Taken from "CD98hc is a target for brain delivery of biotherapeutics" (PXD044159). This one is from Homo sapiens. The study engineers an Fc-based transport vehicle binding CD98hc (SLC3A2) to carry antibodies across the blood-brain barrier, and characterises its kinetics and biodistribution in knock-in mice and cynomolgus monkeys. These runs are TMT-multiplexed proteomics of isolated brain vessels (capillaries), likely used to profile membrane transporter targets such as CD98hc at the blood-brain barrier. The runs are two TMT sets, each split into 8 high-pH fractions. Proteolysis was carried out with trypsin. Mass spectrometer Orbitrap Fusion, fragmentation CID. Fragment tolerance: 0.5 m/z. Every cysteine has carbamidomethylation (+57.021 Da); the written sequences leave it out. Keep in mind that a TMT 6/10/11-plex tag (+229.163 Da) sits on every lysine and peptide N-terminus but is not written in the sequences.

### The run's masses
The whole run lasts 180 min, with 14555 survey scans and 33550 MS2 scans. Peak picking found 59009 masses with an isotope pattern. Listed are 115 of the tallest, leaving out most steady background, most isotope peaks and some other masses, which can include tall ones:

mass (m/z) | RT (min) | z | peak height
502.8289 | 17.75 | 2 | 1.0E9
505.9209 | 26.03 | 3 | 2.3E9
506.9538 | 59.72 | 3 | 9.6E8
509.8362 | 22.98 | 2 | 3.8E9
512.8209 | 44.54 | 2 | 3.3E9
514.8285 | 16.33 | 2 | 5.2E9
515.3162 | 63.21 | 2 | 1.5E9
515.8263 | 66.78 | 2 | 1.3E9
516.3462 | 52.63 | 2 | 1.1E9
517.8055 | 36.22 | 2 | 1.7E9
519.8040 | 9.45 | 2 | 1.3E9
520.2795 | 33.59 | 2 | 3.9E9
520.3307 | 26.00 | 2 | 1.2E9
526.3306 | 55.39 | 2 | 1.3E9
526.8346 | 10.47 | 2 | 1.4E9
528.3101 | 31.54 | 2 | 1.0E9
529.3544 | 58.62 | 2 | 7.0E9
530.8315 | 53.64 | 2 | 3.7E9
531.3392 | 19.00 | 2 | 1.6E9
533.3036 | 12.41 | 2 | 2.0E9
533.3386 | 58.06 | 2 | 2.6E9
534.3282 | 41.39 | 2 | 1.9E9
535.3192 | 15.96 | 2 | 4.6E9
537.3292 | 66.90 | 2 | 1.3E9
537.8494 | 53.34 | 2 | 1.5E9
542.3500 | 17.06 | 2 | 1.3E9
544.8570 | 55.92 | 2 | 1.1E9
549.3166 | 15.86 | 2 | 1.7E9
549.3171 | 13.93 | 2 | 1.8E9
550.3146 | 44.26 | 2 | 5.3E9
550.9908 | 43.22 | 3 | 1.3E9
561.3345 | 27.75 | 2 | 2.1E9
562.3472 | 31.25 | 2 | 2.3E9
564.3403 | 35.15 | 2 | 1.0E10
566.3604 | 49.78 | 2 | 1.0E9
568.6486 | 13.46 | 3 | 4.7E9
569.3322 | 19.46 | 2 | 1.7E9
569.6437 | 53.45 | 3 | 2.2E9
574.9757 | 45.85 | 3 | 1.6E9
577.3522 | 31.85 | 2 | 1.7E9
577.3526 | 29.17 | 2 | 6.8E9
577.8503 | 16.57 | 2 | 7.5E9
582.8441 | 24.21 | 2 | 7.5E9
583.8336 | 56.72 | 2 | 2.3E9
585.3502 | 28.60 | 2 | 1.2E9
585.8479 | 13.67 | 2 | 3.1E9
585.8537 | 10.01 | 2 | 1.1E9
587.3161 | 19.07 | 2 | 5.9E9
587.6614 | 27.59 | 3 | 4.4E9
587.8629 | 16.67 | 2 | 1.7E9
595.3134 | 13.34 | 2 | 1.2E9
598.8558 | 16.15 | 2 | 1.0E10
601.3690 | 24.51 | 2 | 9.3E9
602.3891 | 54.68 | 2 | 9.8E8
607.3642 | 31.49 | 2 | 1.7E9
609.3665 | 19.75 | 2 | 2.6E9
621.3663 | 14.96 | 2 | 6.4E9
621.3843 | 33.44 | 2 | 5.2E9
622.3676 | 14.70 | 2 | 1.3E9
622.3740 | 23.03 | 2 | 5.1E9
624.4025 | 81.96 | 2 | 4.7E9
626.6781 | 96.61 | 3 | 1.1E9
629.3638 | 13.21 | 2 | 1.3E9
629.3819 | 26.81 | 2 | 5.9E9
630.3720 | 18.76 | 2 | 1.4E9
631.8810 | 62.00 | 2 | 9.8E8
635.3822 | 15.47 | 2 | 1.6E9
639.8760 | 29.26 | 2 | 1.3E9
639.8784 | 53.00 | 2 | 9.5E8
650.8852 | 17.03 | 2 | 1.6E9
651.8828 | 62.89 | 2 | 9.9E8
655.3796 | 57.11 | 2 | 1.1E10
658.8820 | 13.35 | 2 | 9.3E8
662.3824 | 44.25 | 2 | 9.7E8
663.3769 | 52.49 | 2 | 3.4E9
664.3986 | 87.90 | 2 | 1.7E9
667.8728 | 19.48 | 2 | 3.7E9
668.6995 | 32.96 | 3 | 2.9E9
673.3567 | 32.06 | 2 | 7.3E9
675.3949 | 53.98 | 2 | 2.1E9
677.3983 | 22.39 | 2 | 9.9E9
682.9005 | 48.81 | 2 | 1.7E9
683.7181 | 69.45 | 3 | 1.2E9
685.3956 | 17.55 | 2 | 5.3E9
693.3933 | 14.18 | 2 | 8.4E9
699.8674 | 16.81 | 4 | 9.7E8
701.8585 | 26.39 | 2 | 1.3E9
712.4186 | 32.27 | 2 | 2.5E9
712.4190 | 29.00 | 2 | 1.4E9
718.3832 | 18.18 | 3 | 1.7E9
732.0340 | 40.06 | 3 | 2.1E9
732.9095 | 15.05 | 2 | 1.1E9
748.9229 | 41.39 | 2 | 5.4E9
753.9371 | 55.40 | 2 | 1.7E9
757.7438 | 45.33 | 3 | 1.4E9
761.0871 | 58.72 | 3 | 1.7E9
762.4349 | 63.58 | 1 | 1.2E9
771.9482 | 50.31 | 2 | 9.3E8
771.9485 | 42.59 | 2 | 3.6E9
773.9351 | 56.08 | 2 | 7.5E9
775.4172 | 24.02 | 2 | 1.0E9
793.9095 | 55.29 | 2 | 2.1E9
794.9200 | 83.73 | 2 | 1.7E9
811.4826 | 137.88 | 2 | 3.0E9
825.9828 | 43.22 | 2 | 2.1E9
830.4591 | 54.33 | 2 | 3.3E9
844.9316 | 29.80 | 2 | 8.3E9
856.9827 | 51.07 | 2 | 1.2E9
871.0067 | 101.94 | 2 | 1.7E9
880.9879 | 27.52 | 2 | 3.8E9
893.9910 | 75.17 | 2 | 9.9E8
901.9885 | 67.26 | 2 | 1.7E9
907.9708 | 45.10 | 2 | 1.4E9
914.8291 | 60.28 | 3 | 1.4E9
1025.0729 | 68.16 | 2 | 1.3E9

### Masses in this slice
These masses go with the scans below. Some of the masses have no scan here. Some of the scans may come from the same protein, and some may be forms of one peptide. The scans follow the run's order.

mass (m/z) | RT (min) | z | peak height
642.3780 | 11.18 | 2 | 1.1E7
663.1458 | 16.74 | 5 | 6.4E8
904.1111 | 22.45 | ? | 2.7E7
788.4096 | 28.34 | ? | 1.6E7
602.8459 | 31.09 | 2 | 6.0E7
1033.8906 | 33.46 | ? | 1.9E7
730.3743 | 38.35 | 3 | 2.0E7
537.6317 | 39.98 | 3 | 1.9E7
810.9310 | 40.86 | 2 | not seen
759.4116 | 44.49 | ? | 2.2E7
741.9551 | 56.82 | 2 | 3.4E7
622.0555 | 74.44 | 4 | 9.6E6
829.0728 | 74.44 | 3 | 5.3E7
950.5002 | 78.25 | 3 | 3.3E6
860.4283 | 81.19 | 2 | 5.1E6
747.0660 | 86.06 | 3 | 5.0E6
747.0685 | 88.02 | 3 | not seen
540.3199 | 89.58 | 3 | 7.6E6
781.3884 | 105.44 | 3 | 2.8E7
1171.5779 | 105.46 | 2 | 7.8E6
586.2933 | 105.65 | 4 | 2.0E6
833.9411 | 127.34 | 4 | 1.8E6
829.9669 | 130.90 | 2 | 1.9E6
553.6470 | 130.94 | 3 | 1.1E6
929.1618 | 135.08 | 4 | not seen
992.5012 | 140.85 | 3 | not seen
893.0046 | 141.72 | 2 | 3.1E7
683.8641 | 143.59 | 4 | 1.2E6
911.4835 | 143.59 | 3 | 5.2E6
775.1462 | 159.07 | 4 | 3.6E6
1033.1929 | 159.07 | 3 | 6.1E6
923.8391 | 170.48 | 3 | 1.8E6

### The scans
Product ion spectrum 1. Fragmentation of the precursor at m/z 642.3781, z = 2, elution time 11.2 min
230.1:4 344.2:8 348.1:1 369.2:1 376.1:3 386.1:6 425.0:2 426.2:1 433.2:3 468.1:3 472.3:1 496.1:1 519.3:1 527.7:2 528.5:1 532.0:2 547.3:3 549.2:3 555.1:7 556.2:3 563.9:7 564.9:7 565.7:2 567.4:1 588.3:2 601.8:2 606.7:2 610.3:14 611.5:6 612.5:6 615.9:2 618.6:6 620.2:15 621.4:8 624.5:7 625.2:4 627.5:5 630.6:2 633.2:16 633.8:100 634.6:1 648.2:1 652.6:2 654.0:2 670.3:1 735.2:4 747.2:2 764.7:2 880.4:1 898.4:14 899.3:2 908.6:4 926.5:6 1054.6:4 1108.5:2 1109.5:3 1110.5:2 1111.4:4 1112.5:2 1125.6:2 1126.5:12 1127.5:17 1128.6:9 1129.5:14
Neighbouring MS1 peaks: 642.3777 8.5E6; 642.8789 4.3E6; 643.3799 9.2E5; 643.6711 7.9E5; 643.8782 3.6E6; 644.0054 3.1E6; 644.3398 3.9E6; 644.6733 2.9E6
First choice: RYSTNGK
Probability correct: 98%
Peak assignments: [(376.1, "y1"), (386.1, "b1"), (433.2, "y2"), (547.3, "y3"), (549.2, "b2"), (633.2, "parent-H2O++"), (735.2, "y5"), (898.4, "y6"), (899.3, "y6 iso1"), (908.6, "b6")]

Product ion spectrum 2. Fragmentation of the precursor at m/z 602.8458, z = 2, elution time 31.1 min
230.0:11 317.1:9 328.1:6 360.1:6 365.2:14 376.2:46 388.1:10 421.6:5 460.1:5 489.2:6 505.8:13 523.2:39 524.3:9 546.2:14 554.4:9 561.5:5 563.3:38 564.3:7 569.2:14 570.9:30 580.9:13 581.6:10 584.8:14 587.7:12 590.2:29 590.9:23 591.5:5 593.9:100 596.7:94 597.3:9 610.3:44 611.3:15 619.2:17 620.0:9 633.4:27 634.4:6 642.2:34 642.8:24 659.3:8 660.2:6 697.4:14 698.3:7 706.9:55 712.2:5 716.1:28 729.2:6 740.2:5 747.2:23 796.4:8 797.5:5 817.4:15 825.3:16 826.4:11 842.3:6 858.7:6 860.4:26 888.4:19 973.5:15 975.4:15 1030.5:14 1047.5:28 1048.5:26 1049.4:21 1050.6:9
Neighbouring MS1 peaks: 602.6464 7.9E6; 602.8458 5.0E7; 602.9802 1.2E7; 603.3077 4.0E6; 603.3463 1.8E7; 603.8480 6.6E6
First choice: SATGNSILGR
Probability correct: 99%
Peak assignments: [(317.1, "b1"), (328.1, "y3-NH3"), (360.1, "a2"), (388.1, "b2"), (489.2, "b3"), (546.2, "b4"), (593.9, "parent-H2O++"), (642.2, "b5-H2O or y6-NH3"), (659.3, "y6"), (660.2, "b5"), (729.2, "b6-H2O"), (747.2, "b6"), (817.4, "y8"), (842.3, "b7-H2O"), (860.4, "b7"), (888.4, "y9"), (973.5, "b8"), (1030.5, "b9")]

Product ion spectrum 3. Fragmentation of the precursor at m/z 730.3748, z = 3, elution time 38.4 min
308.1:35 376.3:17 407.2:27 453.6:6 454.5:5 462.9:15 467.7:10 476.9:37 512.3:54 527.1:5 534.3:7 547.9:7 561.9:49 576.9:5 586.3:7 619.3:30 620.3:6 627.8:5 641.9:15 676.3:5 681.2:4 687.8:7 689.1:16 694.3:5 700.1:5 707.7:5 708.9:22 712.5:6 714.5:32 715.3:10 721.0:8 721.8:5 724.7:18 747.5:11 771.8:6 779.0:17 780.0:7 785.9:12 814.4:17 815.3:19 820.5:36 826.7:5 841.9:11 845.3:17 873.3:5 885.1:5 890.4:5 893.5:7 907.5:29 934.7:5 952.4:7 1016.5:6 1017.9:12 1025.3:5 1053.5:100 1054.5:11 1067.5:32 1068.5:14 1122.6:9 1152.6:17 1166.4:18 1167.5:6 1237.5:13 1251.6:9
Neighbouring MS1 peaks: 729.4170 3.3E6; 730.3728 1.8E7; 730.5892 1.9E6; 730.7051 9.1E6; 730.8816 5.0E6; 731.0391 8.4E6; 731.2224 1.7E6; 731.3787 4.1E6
First choice: EVQQTHAVCCQGWK
Probability correct: 99%
Peak assignments: [(376.3, "y1"), (476.9, "b6++"), (512.3, "b7++"), (534.3, "y6++"), (561.9, "b8++"), (586.3, "b3"), (619.3, "y3 or y8++"), (641.9, "b9++"), (687.8, "y9++"), (714.5, "b4"), (724.7, "parent-H2O+++"), (747.5, "y4"), (785.9, "b11++"), (814.4, "b12++"), (815.3, "b5"), (890.4, "y5-NH3"), (907.5, "y5 or b13++"), (952.4, "b6"), (1067.5, "y6"), (1068.5, "y6 iso1"), (1122.6, "b8"), (1166.4, "y7"), (1167.5, "y7 iso1"), (1237.5, "y8")]

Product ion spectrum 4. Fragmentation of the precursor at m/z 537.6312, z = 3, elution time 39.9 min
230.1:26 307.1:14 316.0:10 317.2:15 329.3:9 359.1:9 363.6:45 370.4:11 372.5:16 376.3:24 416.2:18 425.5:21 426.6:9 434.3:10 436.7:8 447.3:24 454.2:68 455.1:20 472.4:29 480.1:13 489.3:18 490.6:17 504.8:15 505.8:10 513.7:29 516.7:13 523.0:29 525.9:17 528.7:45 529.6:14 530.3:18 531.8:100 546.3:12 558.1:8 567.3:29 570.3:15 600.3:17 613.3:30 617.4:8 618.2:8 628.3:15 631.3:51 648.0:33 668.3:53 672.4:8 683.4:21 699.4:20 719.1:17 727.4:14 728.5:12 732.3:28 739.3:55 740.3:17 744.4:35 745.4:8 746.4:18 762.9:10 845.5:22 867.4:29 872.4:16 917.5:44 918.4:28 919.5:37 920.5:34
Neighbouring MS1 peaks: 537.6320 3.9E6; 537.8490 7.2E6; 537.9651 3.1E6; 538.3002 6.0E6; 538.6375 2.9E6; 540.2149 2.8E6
First choice: DNATLQATLHAAR
Probability correct: 99%
Peak assignments: [(317.2, "y3 or a1"), (370.4, "y7++"), (434.3, "y8++"), (436.7, "b6++"), (454.2, "y4"), (455.1, "y4 iso1"), (472.4, "b7++"), (490.6, "y9++"), (523.0, "b8++"), (530.3, "b3"), (531.8, "parent-H2O+++"), (567.3, "y5"), (613.3, "b4-H2O"), (631.3, "b4"), (648.0, "b10++"), (668.3, "y6"), (683.4, "b11++"), (719.1, "b12++"), (739.3, "y7"), (740.3, "y7 iso1"), (744.4, "b5"), (745.4, "b5 iso1"), (867.4, "y8"), (872.4, "b6")]

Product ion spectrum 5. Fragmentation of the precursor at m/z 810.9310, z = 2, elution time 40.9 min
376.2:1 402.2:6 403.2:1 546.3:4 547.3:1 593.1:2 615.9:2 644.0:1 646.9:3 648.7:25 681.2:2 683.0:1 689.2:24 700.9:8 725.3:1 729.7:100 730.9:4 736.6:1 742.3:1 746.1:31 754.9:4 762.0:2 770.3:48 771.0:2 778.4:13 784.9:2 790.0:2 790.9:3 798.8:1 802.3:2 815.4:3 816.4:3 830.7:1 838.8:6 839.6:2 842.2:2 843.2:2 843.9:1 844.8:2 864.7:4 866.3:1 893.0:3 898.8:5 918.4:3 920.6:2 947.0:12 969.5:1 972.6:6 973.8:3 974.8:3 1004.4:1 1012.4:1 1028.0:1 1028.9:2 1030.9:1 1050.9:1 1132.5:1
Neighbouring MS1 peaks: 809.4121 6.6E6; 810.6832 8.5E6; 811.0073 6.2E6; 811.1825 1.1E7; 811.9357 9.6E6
First choice: QMCPEEQLK
Probability correct: 90%
Peak assignments: [(746.1, "y4 or b4")]

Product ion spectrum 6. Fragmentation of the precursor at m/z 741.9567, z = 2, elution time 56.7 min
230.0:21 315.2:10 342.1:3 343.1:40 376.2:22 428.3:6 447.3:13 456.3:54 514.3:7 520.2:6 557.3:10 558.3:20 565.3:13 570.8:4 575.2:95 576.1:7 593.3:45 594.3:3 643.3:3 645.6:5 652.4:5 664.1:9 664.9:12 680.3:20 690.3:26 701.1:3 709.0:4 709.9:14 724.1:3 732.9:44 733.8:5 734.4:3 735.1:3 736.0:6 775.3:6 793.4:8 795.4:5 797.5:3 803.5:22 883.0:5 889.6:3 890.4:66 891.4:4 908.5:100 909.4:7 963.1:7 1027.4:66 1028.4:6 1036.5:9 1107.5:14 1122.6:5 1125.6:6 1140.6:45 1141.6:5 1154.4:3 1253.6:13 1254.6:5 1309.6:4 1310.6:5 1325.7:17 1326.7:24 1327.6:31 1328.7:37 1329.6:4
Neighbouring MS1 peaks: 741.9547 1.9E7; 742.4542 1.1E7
First choice: LLHSLDQAK
Probability correct: 99%
Peak assignments: [(315.2, "a1"), (343.1, "b1"), (376.2, "y1"), (428.3, "a2"), (447.3, "y2"), (456.3, "b2"), (514.3, "y7++"), (557.3, "y3-H2O"), (558.3, "y3-NH3"), (565.3, "a3"), (570.8, "y8++"), (575.2, "y3"), (576.1, "y3 iso1"), (593.3, "b3"), (594.3, "b3 iso1"), (652.4, "a4"), (680.3, "b4"), (690.3, "y4"), (732.9, "parent-H2O++"), (793.4, "b5"), (803.5, "y5"), (890.4, "y6"), (891.4, "y6 iso1"), (908.5, "b6"), (909.4, "b6 iso1"), (1027.4, "y7"), (1028.4, "y7 iso1"), (1036.5, "b7"), (1107.5, "b8"), (1122.6, "y8-H2O"), (1140.6, "y8"), (1141.6, "y8 iso1")]

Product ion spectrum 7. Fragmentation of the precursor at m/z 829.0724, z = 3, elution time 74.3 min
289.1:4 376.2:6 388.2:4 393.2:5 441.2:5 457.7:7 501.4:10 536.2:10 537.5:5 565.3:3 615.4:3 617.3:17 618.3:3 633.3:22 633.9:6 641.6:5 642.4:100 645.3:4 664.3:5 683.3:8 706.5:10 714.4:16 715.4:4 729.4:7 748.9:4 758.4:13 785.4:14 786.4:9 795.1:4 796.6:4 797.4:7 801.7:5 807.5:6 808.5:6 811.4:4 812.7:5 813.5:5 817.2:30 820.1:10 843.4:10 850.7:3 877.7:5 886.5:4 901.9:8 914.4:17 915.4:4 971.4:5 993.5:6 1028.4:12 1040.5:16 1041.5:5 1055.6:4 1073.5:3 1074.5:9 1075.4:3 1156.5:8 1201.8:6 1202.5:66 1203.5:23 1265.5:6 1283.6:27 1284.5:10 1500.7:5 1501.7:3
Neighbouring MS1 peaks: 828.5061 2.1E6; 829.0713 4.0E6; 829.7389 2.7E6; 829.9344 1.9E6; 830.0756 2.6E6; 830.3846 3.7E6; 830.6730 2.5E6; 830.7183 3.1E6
First choice: GTLGGVAECQPGTGQCFCK
Probability correct: 99%
Peak assignments: [(376.2, "y1"), (388.2, "b2"), (501.4, "b3"), (536.2, "y2"), (565.3, "y7++"), (615.4, "b5"), (633.3, "y9-H2O++"), (642.4, "y9++"), (683.3, "y3"), (706.5, "y10++"), (714.4, "b6"), (715.4, "b6 iso1"), (729.4, "b13++"), (748.9, "b14-H2O++"), (785.4, "b7"), (843.4, "y4"), (901.9, "b16++"), (914.4, "b8"), (915.4, "b8 iso1"), (971.4, "y5"), (1028.4, "y6"), (1040.5, "y17-H2O++"), (1055.6, "b18++"), (1074.5, "b9"), (1075.4, "b9 iso1"), (1202.5, "b10"), (1203.5, "b10 iso1"), (1265.5, "y9-H2O"), (1283.6, "y9"), (1284.5, "y9 iso1")]

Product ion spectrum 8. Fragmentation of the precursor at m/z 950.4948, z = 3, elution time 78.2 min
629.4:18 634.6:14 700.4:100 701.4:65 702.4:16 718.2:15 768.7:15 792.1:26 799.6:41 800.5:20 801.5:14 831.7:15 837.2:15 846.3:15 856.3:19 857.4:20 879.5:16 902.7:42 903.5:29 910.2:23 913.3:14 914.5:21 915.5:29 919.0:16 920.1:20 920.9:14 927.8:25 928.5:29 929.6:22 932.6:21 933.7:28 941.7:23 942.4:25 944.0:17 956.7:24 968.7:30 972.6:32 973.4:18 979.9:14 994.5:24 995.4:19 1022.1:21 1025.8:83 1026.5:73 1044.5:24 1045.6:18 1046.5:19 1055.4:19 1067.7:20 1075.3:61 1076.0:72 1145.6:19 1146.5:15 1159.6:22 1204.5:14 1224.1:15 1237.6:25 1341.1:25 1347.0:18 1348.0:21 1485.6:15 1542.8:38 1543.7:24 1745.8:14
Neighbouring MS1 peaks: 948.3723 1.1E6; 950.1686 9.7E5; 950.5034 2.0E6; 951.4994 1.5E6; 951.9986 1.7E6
First choice: not identified

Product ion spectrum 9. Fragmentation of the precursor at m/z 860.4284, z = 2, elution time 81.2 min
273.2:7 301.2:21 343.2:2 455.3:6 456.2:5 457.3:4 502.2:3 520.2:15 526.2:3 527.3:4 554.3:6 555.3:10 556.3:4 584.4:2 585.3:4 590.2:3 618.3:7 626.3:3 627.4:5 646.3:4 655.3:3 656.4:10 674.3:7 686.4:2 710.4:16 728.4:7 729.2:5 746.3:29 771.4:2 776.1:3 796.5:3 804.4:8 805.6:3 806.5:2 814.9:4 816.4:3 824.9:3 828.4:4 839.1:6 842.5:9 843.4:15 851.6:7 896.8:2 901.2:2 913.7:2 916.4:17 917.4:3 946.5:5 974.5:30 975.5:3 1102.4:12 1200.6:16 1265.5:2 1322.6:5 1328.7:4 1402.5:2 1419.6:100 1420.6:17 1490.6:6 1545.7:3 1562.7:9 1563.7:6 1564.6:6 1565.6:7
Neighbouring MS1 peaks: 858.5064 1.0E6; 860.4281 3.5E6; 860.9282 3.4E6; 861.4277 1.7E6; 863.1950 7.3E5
First choice: APGYWGLPEQGCR
Probability correct: 99%
Peak assignments: [(273.2, "a1"), (301.2, "b1"), (455.3, "b3"), (502.2, "y4-H2O"), (520.2, "y4"), (590.2, "a4"), (618.3, "b4"), (710.4, "y12++"), (746.3, "y6"), (804.4, "b5"), (805.6, "b5 iso1"), (843.4, "b6-H2O"), (916.4, "y8"), (917.4, "y8 iso1"), (946.5, "a7"), (974.5, "b7"), (975.5, "b7 iso1"), (1102.4, "y9"), (1200.6, "b9"), (1265.5, "y10"), (1322.6, "y11"), (1328.7, "b10"), (1402.5, "y12-NH3"), (1419.6, "y12"), (1420.6, "y12 iso1"), (1545.7, "b12")]

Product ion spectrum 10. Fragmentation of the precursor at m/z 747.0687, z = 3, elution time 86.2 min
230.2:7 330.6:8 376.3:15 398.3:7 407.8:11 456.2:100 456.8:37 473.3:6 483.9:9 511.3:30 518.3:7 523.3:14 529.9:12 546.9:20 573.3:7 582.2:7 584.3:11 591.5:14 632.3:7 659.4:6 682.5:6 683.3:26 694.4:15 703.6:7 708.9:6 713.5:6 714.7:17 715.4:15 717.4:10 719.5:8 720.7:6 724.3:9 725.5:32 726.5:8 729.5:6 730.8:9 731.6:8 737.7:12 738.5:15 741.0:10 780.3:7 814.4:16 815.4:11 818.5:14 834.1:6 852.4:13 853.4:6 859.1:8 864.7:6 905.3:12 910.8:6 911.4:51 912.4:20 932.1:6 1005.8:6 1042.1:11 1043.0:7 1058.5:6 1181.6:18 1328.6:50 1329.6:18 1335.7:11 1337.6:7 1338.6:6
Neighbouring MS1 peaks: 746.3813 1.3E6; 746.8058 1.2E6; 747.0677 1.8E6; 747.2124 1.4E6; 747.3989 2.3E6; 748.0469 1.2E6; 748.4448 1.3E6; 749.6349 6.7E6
First choice: PALPEDGGSGAFPPGHFK
Probability correct: 99%
Peak assignments: [(376.3, "y1"), (398.3, "b2"), (407.8, "y5++"), (456.2, "y6++"), (483.9, "b8++"), (511.3, "b3"), (518.3, "b9-H2O++"), (523.3, "y2"), (529.9, "y7++"), (546.9, "b10-H2O++"), (582.2, "b11-H2O++"), (591.5, "b11++"), (694.4, "y12++"), (713.5, "b13++"), (717.4, "y4"), (741.0, "parent-H2O+++"), (814.4, "y5"), (815.4, "y5 iso1"), (852.4, "b6"), (853.4, "b6 iso1"), (859.1, "b16++"), (864.7, "y15++"), (911.4, "y6"), (912.4, "y6 iso1"), (1058.5, "y7"), (1181.6, "b11"), (1328.6, "b12"), (1329.6, "b12 iso1")]

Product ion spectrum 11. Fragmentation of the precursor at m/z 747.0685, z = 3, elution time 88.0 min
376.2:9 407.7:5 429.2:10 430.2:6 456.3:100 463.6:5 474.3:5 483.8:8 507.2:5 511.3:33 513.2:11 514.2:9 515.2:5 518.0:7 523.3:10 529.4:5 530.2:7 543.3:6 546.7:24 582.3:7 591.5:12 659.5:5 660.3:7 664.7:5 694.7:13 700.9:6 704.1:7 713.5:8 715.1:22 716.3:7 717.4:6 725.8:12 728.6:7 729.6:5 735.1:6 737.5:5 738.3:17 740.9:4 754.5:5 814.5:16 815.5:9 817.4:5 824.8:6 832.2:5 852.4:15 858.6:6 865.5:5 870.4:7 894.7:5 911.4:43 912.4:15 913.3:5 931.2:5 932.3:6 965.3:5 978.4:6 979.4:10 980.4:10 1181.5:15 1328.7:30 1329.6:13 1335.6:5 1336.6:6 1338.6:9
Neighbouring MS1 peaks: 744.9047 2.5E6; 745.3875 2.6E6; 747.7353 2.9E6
The same precursor as scan 10, but 2 min later. Shared peaks include scan 10's b13++, y1, y2, y5, y5++, y6, y6++ and y12++.
First choice: PALPEDGGSGAFPPGHFK
Probability correct: 99%
Peak assignments: [(376.2, "y1"), (407.7, "y5++"), (456.3, "y6++"), (483.8, "b8++"), (511.3, "b3"), (523.3, "y2"), (546.7, "b10-H2O++"), (582.3, "b11-H2O++"), (591.5, "b11++"), (660.3, "y3"), (664.7, "b12++"), (694.7, "y12++"), (713.5, "b13++"), (737.5, "b5"), (814.5, "y5"), (815.5, "y5 iso1"), (852.4, "b6"), (911.4, "y6"), (912.4, "y6 iso1"), (932.3, "b17++"), (1181.5, "b11"), (1328.7, "b12"), (1329.6, "b12 iso1")]

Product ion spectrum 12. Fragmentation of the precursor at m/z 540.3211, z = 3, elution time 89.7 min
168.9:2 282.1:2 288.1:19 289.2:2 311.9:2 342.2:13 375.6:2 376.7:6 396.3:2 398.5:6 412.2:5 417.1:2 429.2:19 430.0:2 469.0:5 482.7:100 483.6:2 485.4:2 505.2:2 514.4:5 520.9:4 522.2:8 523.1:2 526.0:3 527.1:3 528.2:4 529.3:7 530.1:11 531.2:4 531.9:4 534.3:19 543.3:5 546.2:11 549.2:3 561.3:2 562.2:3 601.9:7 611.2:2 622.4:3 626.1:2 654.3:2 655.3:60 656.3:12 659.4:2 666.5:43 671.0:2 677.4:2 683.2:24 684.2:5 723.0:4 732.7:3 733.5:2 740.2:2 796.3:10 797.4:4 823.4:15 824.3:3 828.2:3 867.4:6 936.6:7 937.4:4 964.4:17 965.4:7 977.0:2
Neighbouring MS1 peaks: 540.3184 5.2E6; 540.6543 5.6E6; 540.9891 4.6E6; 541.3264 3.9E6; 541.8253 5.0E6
First choice: AGALLPAIHEQ[Deamidated]LR
Probability correct: 99%
Peak assignments: [(288.1, "y2"), (342.2, "y5++"), (376.7, "b6++"), (417.1, "y3"), (429.2, "b3"), (482.7, "y8++"), (534.3, "parent-H2O+++"), (546.2, "y4"), (601.9, "b10++"), (655.3, "b5"), (656.3, "b5 iso1"), (666.5, "b11++"), (683.2, "y5"), (684.2, "y5 iso1"), (723.0, "b12++"), (796.3, "y6"), (797.4, "y6 iso1"), (823.4, "b7"), (824.3, "b7 iso1"), (867.4, "y7"), (936.6, "b8"), (937.4, "b8 iso1"), (964.4, "y8"), (965.4, "y8 iso1")]

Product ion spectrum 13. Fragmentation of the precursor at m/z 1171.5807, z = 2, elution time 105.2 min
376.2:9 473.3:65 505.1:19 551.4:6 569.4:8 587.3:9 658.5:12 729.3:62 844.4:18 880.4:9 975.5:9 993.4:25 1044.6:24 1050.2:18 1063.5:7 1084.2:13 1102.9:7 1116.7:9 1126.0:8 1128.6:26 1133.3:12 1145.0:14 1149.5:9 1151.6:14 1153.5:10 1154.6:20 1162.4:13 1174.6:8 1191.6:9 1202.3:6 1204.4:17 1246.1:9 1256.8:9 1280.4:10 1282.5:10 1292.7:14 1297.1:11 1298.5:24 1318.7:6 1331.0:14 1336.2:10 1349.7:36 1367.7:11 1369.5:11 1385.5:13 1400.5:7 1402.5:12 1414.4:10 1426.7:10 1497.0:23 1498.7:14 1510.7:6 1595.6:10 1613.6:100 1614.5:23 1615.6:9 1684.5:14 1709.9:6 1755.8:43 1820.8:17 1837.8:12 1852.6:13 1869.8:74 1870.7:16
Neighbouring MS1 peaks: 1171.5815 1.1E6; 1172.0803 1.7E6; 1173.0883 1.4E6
First choice: CDQCSLGTFSLDAANPK
Probability correct: 99%
Peak assignments: [(376.2, "y1"), (473.3, "y2"), (505.1, "b2"), (569.4, "y3-H2O"), (587.3, "y3"), (658.5, "y4"), (729.3, "y5"), (844.4, "y6"), (880.4, "b5"), (975.5, "b6-H2O"), (993.4, "b6"), (1044.6, "y8"), (1162.4, "parent-H2O++"), (1174.6, "y9-NH3"), (1191.6, "y9"), (1280.4, "b9-H2O"), (1292.7, "y10"), (1298.5, "b9"), (1349.7, "y11"), (1385.5, "b10"), (1498.7, "b11"), (1595.6, "b12-H2O"), (1613.6, "b12"), (1614.5, "b12 iso1"), (1709.9, "y14"), (1755.8, "b14"), (1820.8, "y15-NH3"), (1837.8, "y15"), (1869.8, "b15"), (1870.7, "b15 iso1")]

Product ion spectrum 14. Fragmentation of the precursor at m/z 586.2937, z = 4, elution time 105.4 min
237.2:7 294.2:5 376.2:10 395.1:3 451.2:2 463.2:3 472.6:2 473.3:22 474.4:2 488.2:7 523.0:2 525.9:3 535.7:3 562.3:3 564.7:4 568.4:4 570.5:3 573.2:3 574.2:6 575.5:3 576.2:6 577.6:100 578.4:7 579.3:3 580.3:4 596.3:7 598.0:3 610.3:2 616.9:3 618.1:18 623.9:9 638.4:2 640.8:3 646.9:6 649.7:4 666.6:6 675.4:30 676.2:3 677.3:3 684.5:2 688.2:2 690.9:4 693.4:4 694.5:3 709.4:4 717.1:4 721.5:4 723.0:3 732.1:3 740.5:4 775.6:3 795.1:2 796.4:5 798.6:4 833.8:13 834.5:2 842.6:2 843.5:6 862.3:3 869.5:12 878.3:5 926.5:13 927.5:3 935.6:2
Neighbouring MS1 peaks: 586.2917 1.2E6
First choice: CDQCSLGTFSLDAANPK
Probability correct: 99%
Peak assignments: [(376.2, "y1"), (473.3, "y2"), (474.4, "y2 iso1"), (596.3, "y9++"), (675.4, "y11++"), (833.8, "b13-H2O++"), (869.5, "b14-H2O++"), (926.5, "b15-H2O++")]

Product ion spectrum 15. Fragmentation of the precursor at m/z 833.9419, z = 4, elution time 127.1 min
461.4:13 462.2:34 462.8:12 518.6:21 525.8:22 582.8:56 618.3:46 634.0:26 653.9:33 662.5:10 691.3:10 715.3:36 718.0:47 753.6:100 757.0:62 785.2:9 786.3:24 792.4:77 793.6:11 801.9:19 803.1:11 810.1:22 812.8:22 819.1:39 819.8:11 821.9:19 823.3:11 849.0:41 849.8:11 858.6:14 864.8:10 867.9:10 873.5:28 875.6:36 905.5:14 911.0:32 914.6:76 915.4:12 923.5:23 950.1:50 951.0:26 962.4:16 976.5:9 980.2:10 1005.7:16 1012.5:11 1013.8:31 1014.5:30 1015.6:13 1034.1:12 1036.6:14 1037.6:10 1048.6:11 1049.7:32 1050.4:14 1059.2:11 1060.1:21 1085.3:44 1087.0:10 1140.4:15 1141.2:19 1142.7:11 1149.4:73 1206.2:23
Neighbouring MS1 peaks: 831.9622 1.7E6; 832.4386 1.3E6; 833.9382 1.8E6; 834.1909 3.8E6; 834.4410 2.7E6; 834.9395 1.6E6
First choice: DQLEAHIQAAQAMLAMDTDETSKK
Probability correct: 99%
Peak assignments: [(462.2, "b6++"), (525.8, "y5++"), (582.8, "b8++"), (618.3, "b9++"), (634.0, "y7++ or y13+++"), (653.9, "b10++"), (715.3, "b4"), (718.0, "b11++"), (753.6, "b12++"), (757.0, "y9++"), (786.3, "b5"), (792.4, "y10++"), (810.1, "b13-H2O++"), (819.1, "b13++"), (849.0, "y11++"), (875.6, "b14++"), (911.0, "b15++"), (914.6, "y12++"), (923.5, "b6"), (950.1, "y13++"), (976.5, "b16++"), (1013.8, "y14++"), (1034.1, "b17++"), (1036.6, "b7"), (1037.6, "b7 iso1"), (1049.7, "y15++"), (1085.3, "y16++"), (1149.4, "y17++")]

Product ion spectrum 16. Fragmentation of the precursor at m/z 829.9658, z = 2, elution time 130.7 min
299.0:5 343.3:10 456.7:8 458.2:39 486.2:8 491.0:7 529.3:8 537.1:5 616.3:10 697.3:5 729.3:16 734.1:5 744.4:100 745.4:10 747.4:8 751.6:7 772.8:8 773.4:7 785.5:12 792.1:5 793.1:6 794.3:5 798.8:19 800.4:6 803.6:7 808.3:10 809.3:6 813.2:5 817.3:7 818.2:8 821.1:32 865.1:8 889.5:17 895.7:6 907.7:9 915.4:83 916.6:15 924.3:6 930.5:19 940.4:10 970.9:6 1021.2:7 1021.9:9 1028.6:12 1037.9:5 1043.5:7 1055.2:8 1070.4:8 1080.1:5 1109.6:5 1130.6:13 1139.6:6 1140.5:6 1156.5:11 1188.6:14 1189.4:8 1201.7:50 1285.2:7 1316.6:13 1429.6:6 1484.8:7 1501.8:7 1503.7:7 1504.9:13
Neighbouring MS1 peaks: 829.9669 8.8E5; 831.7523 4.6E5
First choice: LN[Deamidated]ASIADLQSQLR
Probability correct: 99%
Peak assignments: [(343.3, "b1"), (456.7, "y8-H2O++"), (458.2, "b2"), (486.2, "y4-NH3"), (529.3, "b3"), (616.3, "b4"), (729.3, "b5"), (744.4, "y6"), (745.4, "y6 iso1"), (800.4, "b6"), (821.1, "parent-H2O++"), (915.4, "b7"), (916.6, "b7 iso1"), (930.5, "y8"), (1028.6, "b8"), (1043.5, "y9"), (1130.6, "y10"), (1139.6, "b9-NH3"), (1156.5, "b9"), (1201.7, "y11"), (1316.6, "y12"), (1484.8, "b12")]

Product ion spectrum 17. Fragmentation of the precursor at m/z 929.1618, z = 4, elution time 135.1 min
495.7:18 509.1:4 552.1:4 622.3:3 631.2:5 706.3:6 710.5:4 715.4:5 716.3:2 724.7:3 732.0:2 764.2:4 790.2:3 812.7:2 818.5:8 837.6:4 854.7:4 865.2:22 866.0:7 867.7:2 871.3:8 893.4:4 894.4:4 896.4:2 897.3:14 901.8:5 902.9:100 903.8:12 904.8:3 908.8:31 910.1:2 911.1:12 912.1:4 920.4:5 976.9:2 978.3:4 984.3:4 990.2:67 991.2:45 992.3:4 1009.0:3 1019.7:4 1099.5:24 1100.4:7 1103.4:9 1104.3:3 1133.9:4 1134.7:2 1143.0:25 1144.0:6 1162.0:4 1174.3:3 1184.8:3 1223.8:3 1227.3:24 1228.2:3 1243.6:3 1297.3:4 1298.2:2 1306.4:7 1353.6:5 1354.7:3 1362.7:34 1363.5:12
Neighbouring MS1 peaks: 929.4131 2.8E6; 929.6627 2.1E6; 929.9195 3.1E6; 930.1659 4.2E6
First choice: CAPGYFHFPLCQLCGCSPAGTLPEGCDEAGR
Probability correct: 90%
Peak assignments: [(495.7, "y9++"), (764.2, "y7"), (897.3, "a6"), (911.1, "b13++"), (990.2, "y9"), (991.2, "y9 iso1"), (1099.5, "b16++"), (1103.4, "y10"), (1104.3, "y10 iso1"), (1143.0, "b17++"), (1227.3, "b19++"), (1306.4, "b9"), (1362.7, "b22++")]

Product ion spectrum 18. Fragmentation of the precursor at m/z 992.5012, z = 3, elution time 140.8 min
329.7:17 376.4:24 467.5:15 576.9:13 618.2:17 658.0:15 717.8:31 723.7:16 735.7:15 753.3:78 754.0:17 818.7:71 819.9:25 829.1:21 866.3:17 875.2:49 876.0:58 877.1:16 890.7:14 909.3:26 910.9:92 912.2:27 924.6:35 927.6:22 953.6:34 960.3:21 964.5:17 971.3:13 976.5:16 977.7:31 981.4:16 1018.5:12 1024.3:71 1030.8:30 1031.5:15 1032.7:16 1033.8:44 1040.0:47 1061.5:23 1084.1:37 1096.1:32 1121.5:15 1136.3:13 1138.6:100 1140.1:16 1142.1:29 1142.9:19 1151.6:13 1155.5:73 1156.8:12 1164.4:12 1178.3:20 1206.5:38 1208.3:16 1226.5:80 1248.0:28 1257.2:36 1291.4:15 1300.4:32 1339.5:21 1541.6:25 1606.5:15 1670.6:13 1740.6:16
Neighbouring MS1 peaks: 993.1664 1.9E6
Against scan 15, the neutral mass is about 357.26 Da lighter. Shared peaks include scan 15's b9++, b11++, b12++, b13++, b14++, b15++, b16++ and b17++. Shifted by that mass, divided by the ion's charge: scan 15's y12++ to 735.7 (y11++ here).
First choice: DQLEAHIQAAQAMLAMDTDETSK
Probability correct: 99%
Peak assignments: [(376.4, "y1"), (618.2, "b9++"), (717.8, "b11++"), (735.7, "y11++"), (753.3, "b12++"), (818.7, "b13++"), (866.3, "b14-H2O++"), (876.0, "b14++"), (909.3, "y6"), (910.9, "b15++"), (976.5, "b16++"), (1024.3, "y7"), (1033.8, "b17++"), (1142.1, "b19++"), (1155.5, "y8"), (1164.4, "b8"), (1206.5, "b20++"), (1226.5, "y9"), (1248.0, "b21-H2O++"), (1257.2, "b21++"), (1300.4, "b22++"), (1339.5, "y10"), (1541.6, "y12"), (1740.6, "y14")]

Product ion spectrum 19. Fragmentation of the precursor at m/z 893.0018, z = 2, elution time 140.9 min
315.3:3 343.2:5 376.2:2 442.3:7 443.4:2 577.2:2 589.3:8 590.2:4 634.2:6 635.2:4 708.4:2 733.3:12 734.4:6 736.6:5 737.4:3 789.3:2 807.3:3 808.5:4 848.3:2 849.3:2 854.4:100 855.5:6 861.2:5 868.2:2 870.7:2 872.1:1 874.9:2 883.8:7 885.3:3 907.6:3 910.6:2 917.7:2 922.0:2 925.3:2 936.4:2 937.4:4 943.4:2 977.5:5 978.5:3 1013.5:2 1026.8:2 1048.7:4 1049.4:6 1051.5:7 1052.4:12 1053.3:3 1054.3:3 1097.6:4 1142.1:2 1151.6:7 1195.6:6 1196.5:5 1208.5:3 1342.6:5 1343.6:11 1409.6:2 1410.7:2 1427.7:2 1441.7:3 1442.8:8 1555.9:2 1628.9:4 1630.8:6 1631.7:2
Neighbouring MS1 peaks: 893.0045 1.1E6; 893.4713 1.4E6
First choice: LVFFAEDVGSNK with an M+1 precursor
Probability correct: 90%
Peak assignments: [(315.3, "a1"), (343.2, "b1"), (376.2, "y1"), (442.3, "b2"), (443.4, "b2 iso1"), (589.3, "b3"), (590.2, "b3 iso1"), (634.2, "y4"), (733.3, "y5"), (734.4, "y5 iso1"), (789.3, "b5-H2O"), (848.3, "y6"), (936.4, "b6"), (977.5, "y7"), (978.5, "y7 iso1"), (1051.5, "b7"), (1195.6, "y9"), (1196.5, "y9 iso1"), (1342.6, "y10"), (1441.7, "y11")]

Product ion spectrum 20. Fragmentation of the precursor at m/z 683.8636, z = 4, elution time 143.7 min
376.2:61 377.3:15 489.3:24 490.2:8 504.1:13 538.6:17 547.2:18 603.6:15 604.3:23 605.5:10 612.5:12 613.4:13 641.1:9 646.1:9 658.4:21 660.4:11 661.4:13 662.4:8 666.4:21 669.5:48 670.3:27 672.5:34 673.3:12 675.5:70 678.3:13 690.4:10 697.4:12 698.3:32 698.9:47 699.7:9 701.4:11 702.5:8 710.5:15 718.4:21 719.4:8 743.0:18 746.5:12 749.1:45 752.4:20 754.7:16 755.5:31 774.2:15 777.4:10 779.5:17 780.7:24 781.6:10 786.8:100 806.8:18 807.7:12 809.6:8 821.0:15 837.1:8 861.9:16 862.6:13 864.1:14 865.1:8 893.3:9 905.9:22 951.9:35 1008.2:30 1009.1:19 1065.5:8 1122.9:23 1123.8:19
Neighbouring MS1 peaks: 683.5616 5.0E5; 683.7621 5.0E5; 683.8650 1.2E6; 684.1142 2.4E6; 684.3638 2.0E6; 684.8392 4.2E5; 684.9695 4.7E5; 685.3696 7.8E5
First choice: GYLTDLNSMIPTHGGDINDIK
Probability correct: 99%
Peak assignments: [(376.2, "y1"), (377.3, "y1 iso1"), (489.3, "y2"), (490.2, "y2 iso1"), (604.3, "y3"), (605.5, "y3 iso1"), (669.5, "b10++"), (698.3, "y11++"), (701.4, "y4-NH3"), (718.4, "y4"), (719.4, "y4 iso1"), (779.5, "b5"), (837.1, "b13++"), (864.1, "y14++"), (951.9, "b16++"), (1008.2, "b17++")]

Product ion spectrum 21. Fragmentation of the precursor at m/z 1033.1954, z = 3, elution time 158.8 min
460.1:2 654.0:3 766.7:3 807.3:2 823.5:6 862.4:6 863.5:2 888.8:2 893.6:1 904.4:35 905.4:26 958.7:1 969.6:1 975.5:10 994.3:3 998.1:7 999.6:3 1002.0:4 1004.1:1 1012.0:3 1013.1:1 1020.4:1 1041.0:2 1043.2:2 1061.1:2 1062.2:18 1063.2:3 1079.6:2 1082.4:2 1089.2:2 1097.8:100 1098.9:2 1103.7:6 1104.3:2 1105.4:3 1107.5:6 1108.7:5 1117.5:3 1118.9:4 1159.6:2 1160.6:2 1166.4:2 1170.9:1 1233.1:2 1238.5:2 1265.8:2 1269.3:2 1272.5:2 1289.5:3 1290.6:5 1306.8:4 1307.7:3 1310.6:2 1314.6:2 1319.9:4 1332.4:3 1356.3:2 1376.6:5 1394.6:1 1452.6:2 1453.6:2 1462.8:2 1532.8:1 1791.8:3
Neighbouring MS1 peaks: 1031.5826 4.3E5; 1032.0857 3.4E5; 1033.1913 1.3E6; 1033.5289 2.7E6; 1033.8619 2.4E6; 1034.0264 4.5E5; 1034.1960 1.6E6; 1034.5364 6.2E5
First choice: HVPEAVPEAFPELYWQAPPSYLGDR
Probability correct: 99%
Peak assignments: [(654.0, "b10++"), (807.3, "y7"), (823.5, "b13++"), (862.4, "b6"), (863.5, "b6 iso1"), (904.4, "y8"), (975.5, "y9"), (998.1, "b15++"), (1062.2, "b16++"), (1097.8, "b17++"), (1103.7, "y10"), (1118.9, "y19++"), (1159.6, "b9"), (1160.6, "b9 iso1"), (1289.5, "y11"), (1306.8, "b10"), (1307.7, "b10 iso1"), (1319.9, "b21++"), (1376.6, "b22++"), (1452.6, "y12"), (1453.6, "y12 iso1"), (1791.8, "y15")]

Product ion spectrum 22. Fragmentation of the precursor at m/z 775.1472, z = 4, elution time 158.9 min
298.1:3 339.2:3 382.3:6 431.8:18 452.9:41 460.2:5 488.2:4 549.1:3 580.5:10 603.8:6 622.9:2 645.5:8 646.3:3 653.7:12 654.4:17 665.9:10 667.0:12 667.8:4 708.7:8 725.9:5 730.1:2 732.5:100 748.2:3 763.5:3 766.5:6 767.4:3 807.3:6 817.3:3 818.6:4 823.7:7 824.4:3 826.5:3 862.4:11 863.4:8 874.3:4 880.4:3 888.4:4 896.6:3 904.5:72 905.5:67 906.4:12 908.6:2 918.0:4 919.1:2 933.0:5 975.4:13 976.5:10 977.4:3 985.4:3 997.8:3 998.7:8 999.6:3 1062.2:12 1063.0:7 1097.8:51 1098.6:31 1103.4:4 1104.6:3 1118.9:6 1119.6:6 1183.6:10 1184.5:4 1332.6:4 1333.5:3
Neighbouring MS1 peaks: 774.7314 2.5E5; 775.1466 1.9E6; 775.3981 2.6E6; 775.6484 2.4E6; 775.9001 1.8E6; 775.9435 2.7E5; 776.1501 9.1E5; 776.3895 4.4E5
Same neutral mass as scan 21, in a different charge state and at about the same time. Recurring here: that scan's b10++, b13++, b16++, b17++, y7, y8, y9 and y10.
First choice: HVPEAVPEAFPELYWQAPPSYLGDR
Probability correct: 99%
Peak assignments: [(339.2, "a1"), (382.3, "b5++"), (431.8, "b6++"), (452.9, "y8++"), (460.2, "y4"), (580.5, "b9++"), (645.5, "y11++"), (653.7, "b10++"), (763.5, "b5"), (807.3, "y7"), (823.7, "b13++"), (862.4, "b6"), (904.5, "y8"), (975.4, "y9"), (976.5, "y9 iso1"), (1062.2, "b16++"), (1097.8, "b17++"), (1103.4, "y10"), (1104.6, "y10 iso1")]

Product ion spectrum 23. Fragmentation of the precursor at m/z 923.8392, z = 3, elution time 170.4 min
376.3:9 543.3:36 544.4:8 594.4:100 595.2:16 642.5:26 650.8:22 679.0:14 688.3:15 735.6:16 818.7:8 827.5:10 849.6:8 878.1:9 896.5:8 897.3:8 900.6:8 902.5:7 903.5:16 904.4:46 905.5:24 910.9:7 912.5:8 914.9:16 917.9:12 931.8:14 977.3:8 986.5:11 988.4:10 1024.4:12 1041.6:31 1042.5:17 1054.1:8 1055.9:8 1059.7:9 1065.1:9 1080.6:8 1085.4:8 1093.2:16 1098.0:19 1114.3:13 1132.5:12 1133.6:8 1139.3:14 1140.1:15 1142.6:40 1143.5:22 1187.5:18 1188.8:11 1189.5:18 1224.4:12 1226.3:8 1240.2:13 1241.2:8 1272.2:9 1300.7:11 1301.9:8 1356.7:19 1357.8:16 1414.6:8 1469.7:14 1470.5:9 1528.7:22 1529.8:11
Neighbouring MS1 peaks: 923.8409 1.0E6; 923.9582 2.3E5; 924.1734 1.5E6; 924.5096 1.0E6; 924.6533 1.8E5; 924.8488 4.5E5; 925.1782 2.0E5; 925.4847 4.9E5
First choice: TLVVCEGQALLDVTHSELTVTVR
Probability correct: 99%
Peak assignments: [(543.3, "b3"), (544.4, "b3 iso1"), (594.4, "b9++"), (642.5, "b4"), (679.0, "y12++"), (688.3, "y6"), (735.6, "y13++"), (827.5, "y15++"), (903.5, "a6"), (904.4, "y8"), (905.5, "y8 iso1"), (910.9, "y17-H2O++"), (917.9, "parent-H2O+++"), (977.3, "b16++"), (988.4, "b7"), (1024.4, "y9-NH3"), (1041.6, "y9 or b17++"), (1098.0, "b18++"), (1114.3, "y20++"), (1142.6, "y10"), (1143.5, "y10 iso1"), (1187.5, "b9"), (1300.7, "b10"), (1356.7, "y12"), (1357.8, "y12 iso1"), (1469.7, "y13"), (1470.5, "y13 iso1"), (1528.7, "b12"), (1529.8, "b12 iso1")]

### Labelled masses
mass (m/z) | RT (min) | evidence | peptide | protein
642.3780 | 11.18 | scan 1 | RYSTNGK | SRI
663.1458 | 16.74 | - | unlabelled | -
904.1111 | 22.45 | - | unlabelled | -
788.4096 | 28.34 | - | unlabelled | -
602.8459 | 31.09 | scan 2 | SATGNSILGR | GIMAP4 (or a close relative)
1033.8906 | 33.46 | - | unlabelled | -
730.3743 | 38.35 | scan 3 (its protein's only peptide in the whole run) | EVQQTHAVCCQGWK | EGFL8 (rests on one peptide)
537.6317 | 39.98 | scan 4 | DNATLQATLHAAR | LAMA5
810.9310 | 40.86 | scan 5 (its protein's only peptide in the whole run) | QMCPEEQLK | SP140L (or a close relative) (rests on one peptide)
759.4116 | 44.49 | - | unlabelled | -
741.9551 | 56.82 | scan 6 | LLHSLDQAK | LAMA5
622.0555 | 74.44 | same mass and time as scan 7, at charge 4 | GTLGGVAECQPGTGQCFCK | LAMA5
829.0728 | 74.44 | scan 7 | GTLGGVAECQPGTGQCFCK | LAMA5
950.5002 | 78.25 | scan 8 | unlabelled | -
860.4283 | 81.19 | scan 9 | APGYWGLPEQGCR | LAMA5
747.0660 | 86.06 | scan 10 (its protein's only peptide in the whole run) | PALPEDGGSGAFPPGHFK | FGF2 (rests on one peptide)
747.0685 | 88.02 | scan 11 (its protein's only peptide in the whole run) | PALPEDGGSGAFPPGHFK | FGF2 (rests on one peptide)
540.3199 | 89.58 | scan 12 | AGALLPAIHEQ[Deamidated]LR | LAMA5
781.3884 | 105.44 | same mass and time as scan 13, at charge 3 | CDQCSLGTFSLDAANPK | LAMA5
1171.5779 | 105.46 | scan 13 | CDQCSLGTFSLDAANPK | LAMA5
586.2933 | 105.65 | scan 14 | CDQCSLGTFSLDAANPK | LAMA5
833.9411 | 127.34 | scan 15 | DQLEAHIQAAQAMLAMDTDETSKK | LAMA5
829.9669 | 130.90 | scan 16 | LN[Deamidated]ASIADLQSQLR | LAMA5
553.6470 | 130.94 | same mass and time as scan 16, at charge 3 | LN[Deamidated]ASIADLQSQLR | LAMA5
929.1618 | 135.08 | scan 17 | CAPGYFHFPLCQLCGCSPAGTLPEGCDEAGR | LAMA5
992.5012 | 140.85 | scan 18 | DQLEAHIQAAQAMLAMDTDETSK | LAMA5
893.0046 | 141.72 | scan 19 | LVFFAEDVGSNK with an M+1 precursor | APP
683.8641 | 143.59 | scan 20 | GYLTDLNSMIPTHGGDINDIK | PRPF6
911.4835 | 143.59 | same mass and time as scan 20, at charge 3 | GYLTDLNSMIPTHGGDINDIK | PRPF6
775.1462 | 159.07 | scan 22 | HVPEAVPEAFPELYWQAPPSYLGDR | LAMA5
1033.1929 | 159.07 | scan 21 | HVPEAVPEAFPELYWQAPPSYLGDR | LAMA5
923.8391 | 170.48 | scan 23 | TLVVCEGQALLDVTHSELTVTVR | LAMA5

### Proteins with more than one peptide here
- Scans 4, 6, 7, 9, 12, 13, 14, 15, 16, 17, 18, 21, 22 and 23: 12 peptides of Laminin subunit alpha-5 (LAMA5, O15230). These scans cover residues 574-604, 782-800, 1342-1364, 1607-1623, 1680-1704, 2103-2115, 2181-2193, 2208-2220, 2422-2434, 2443-2451 and 2605-2628 of its 3695 residues.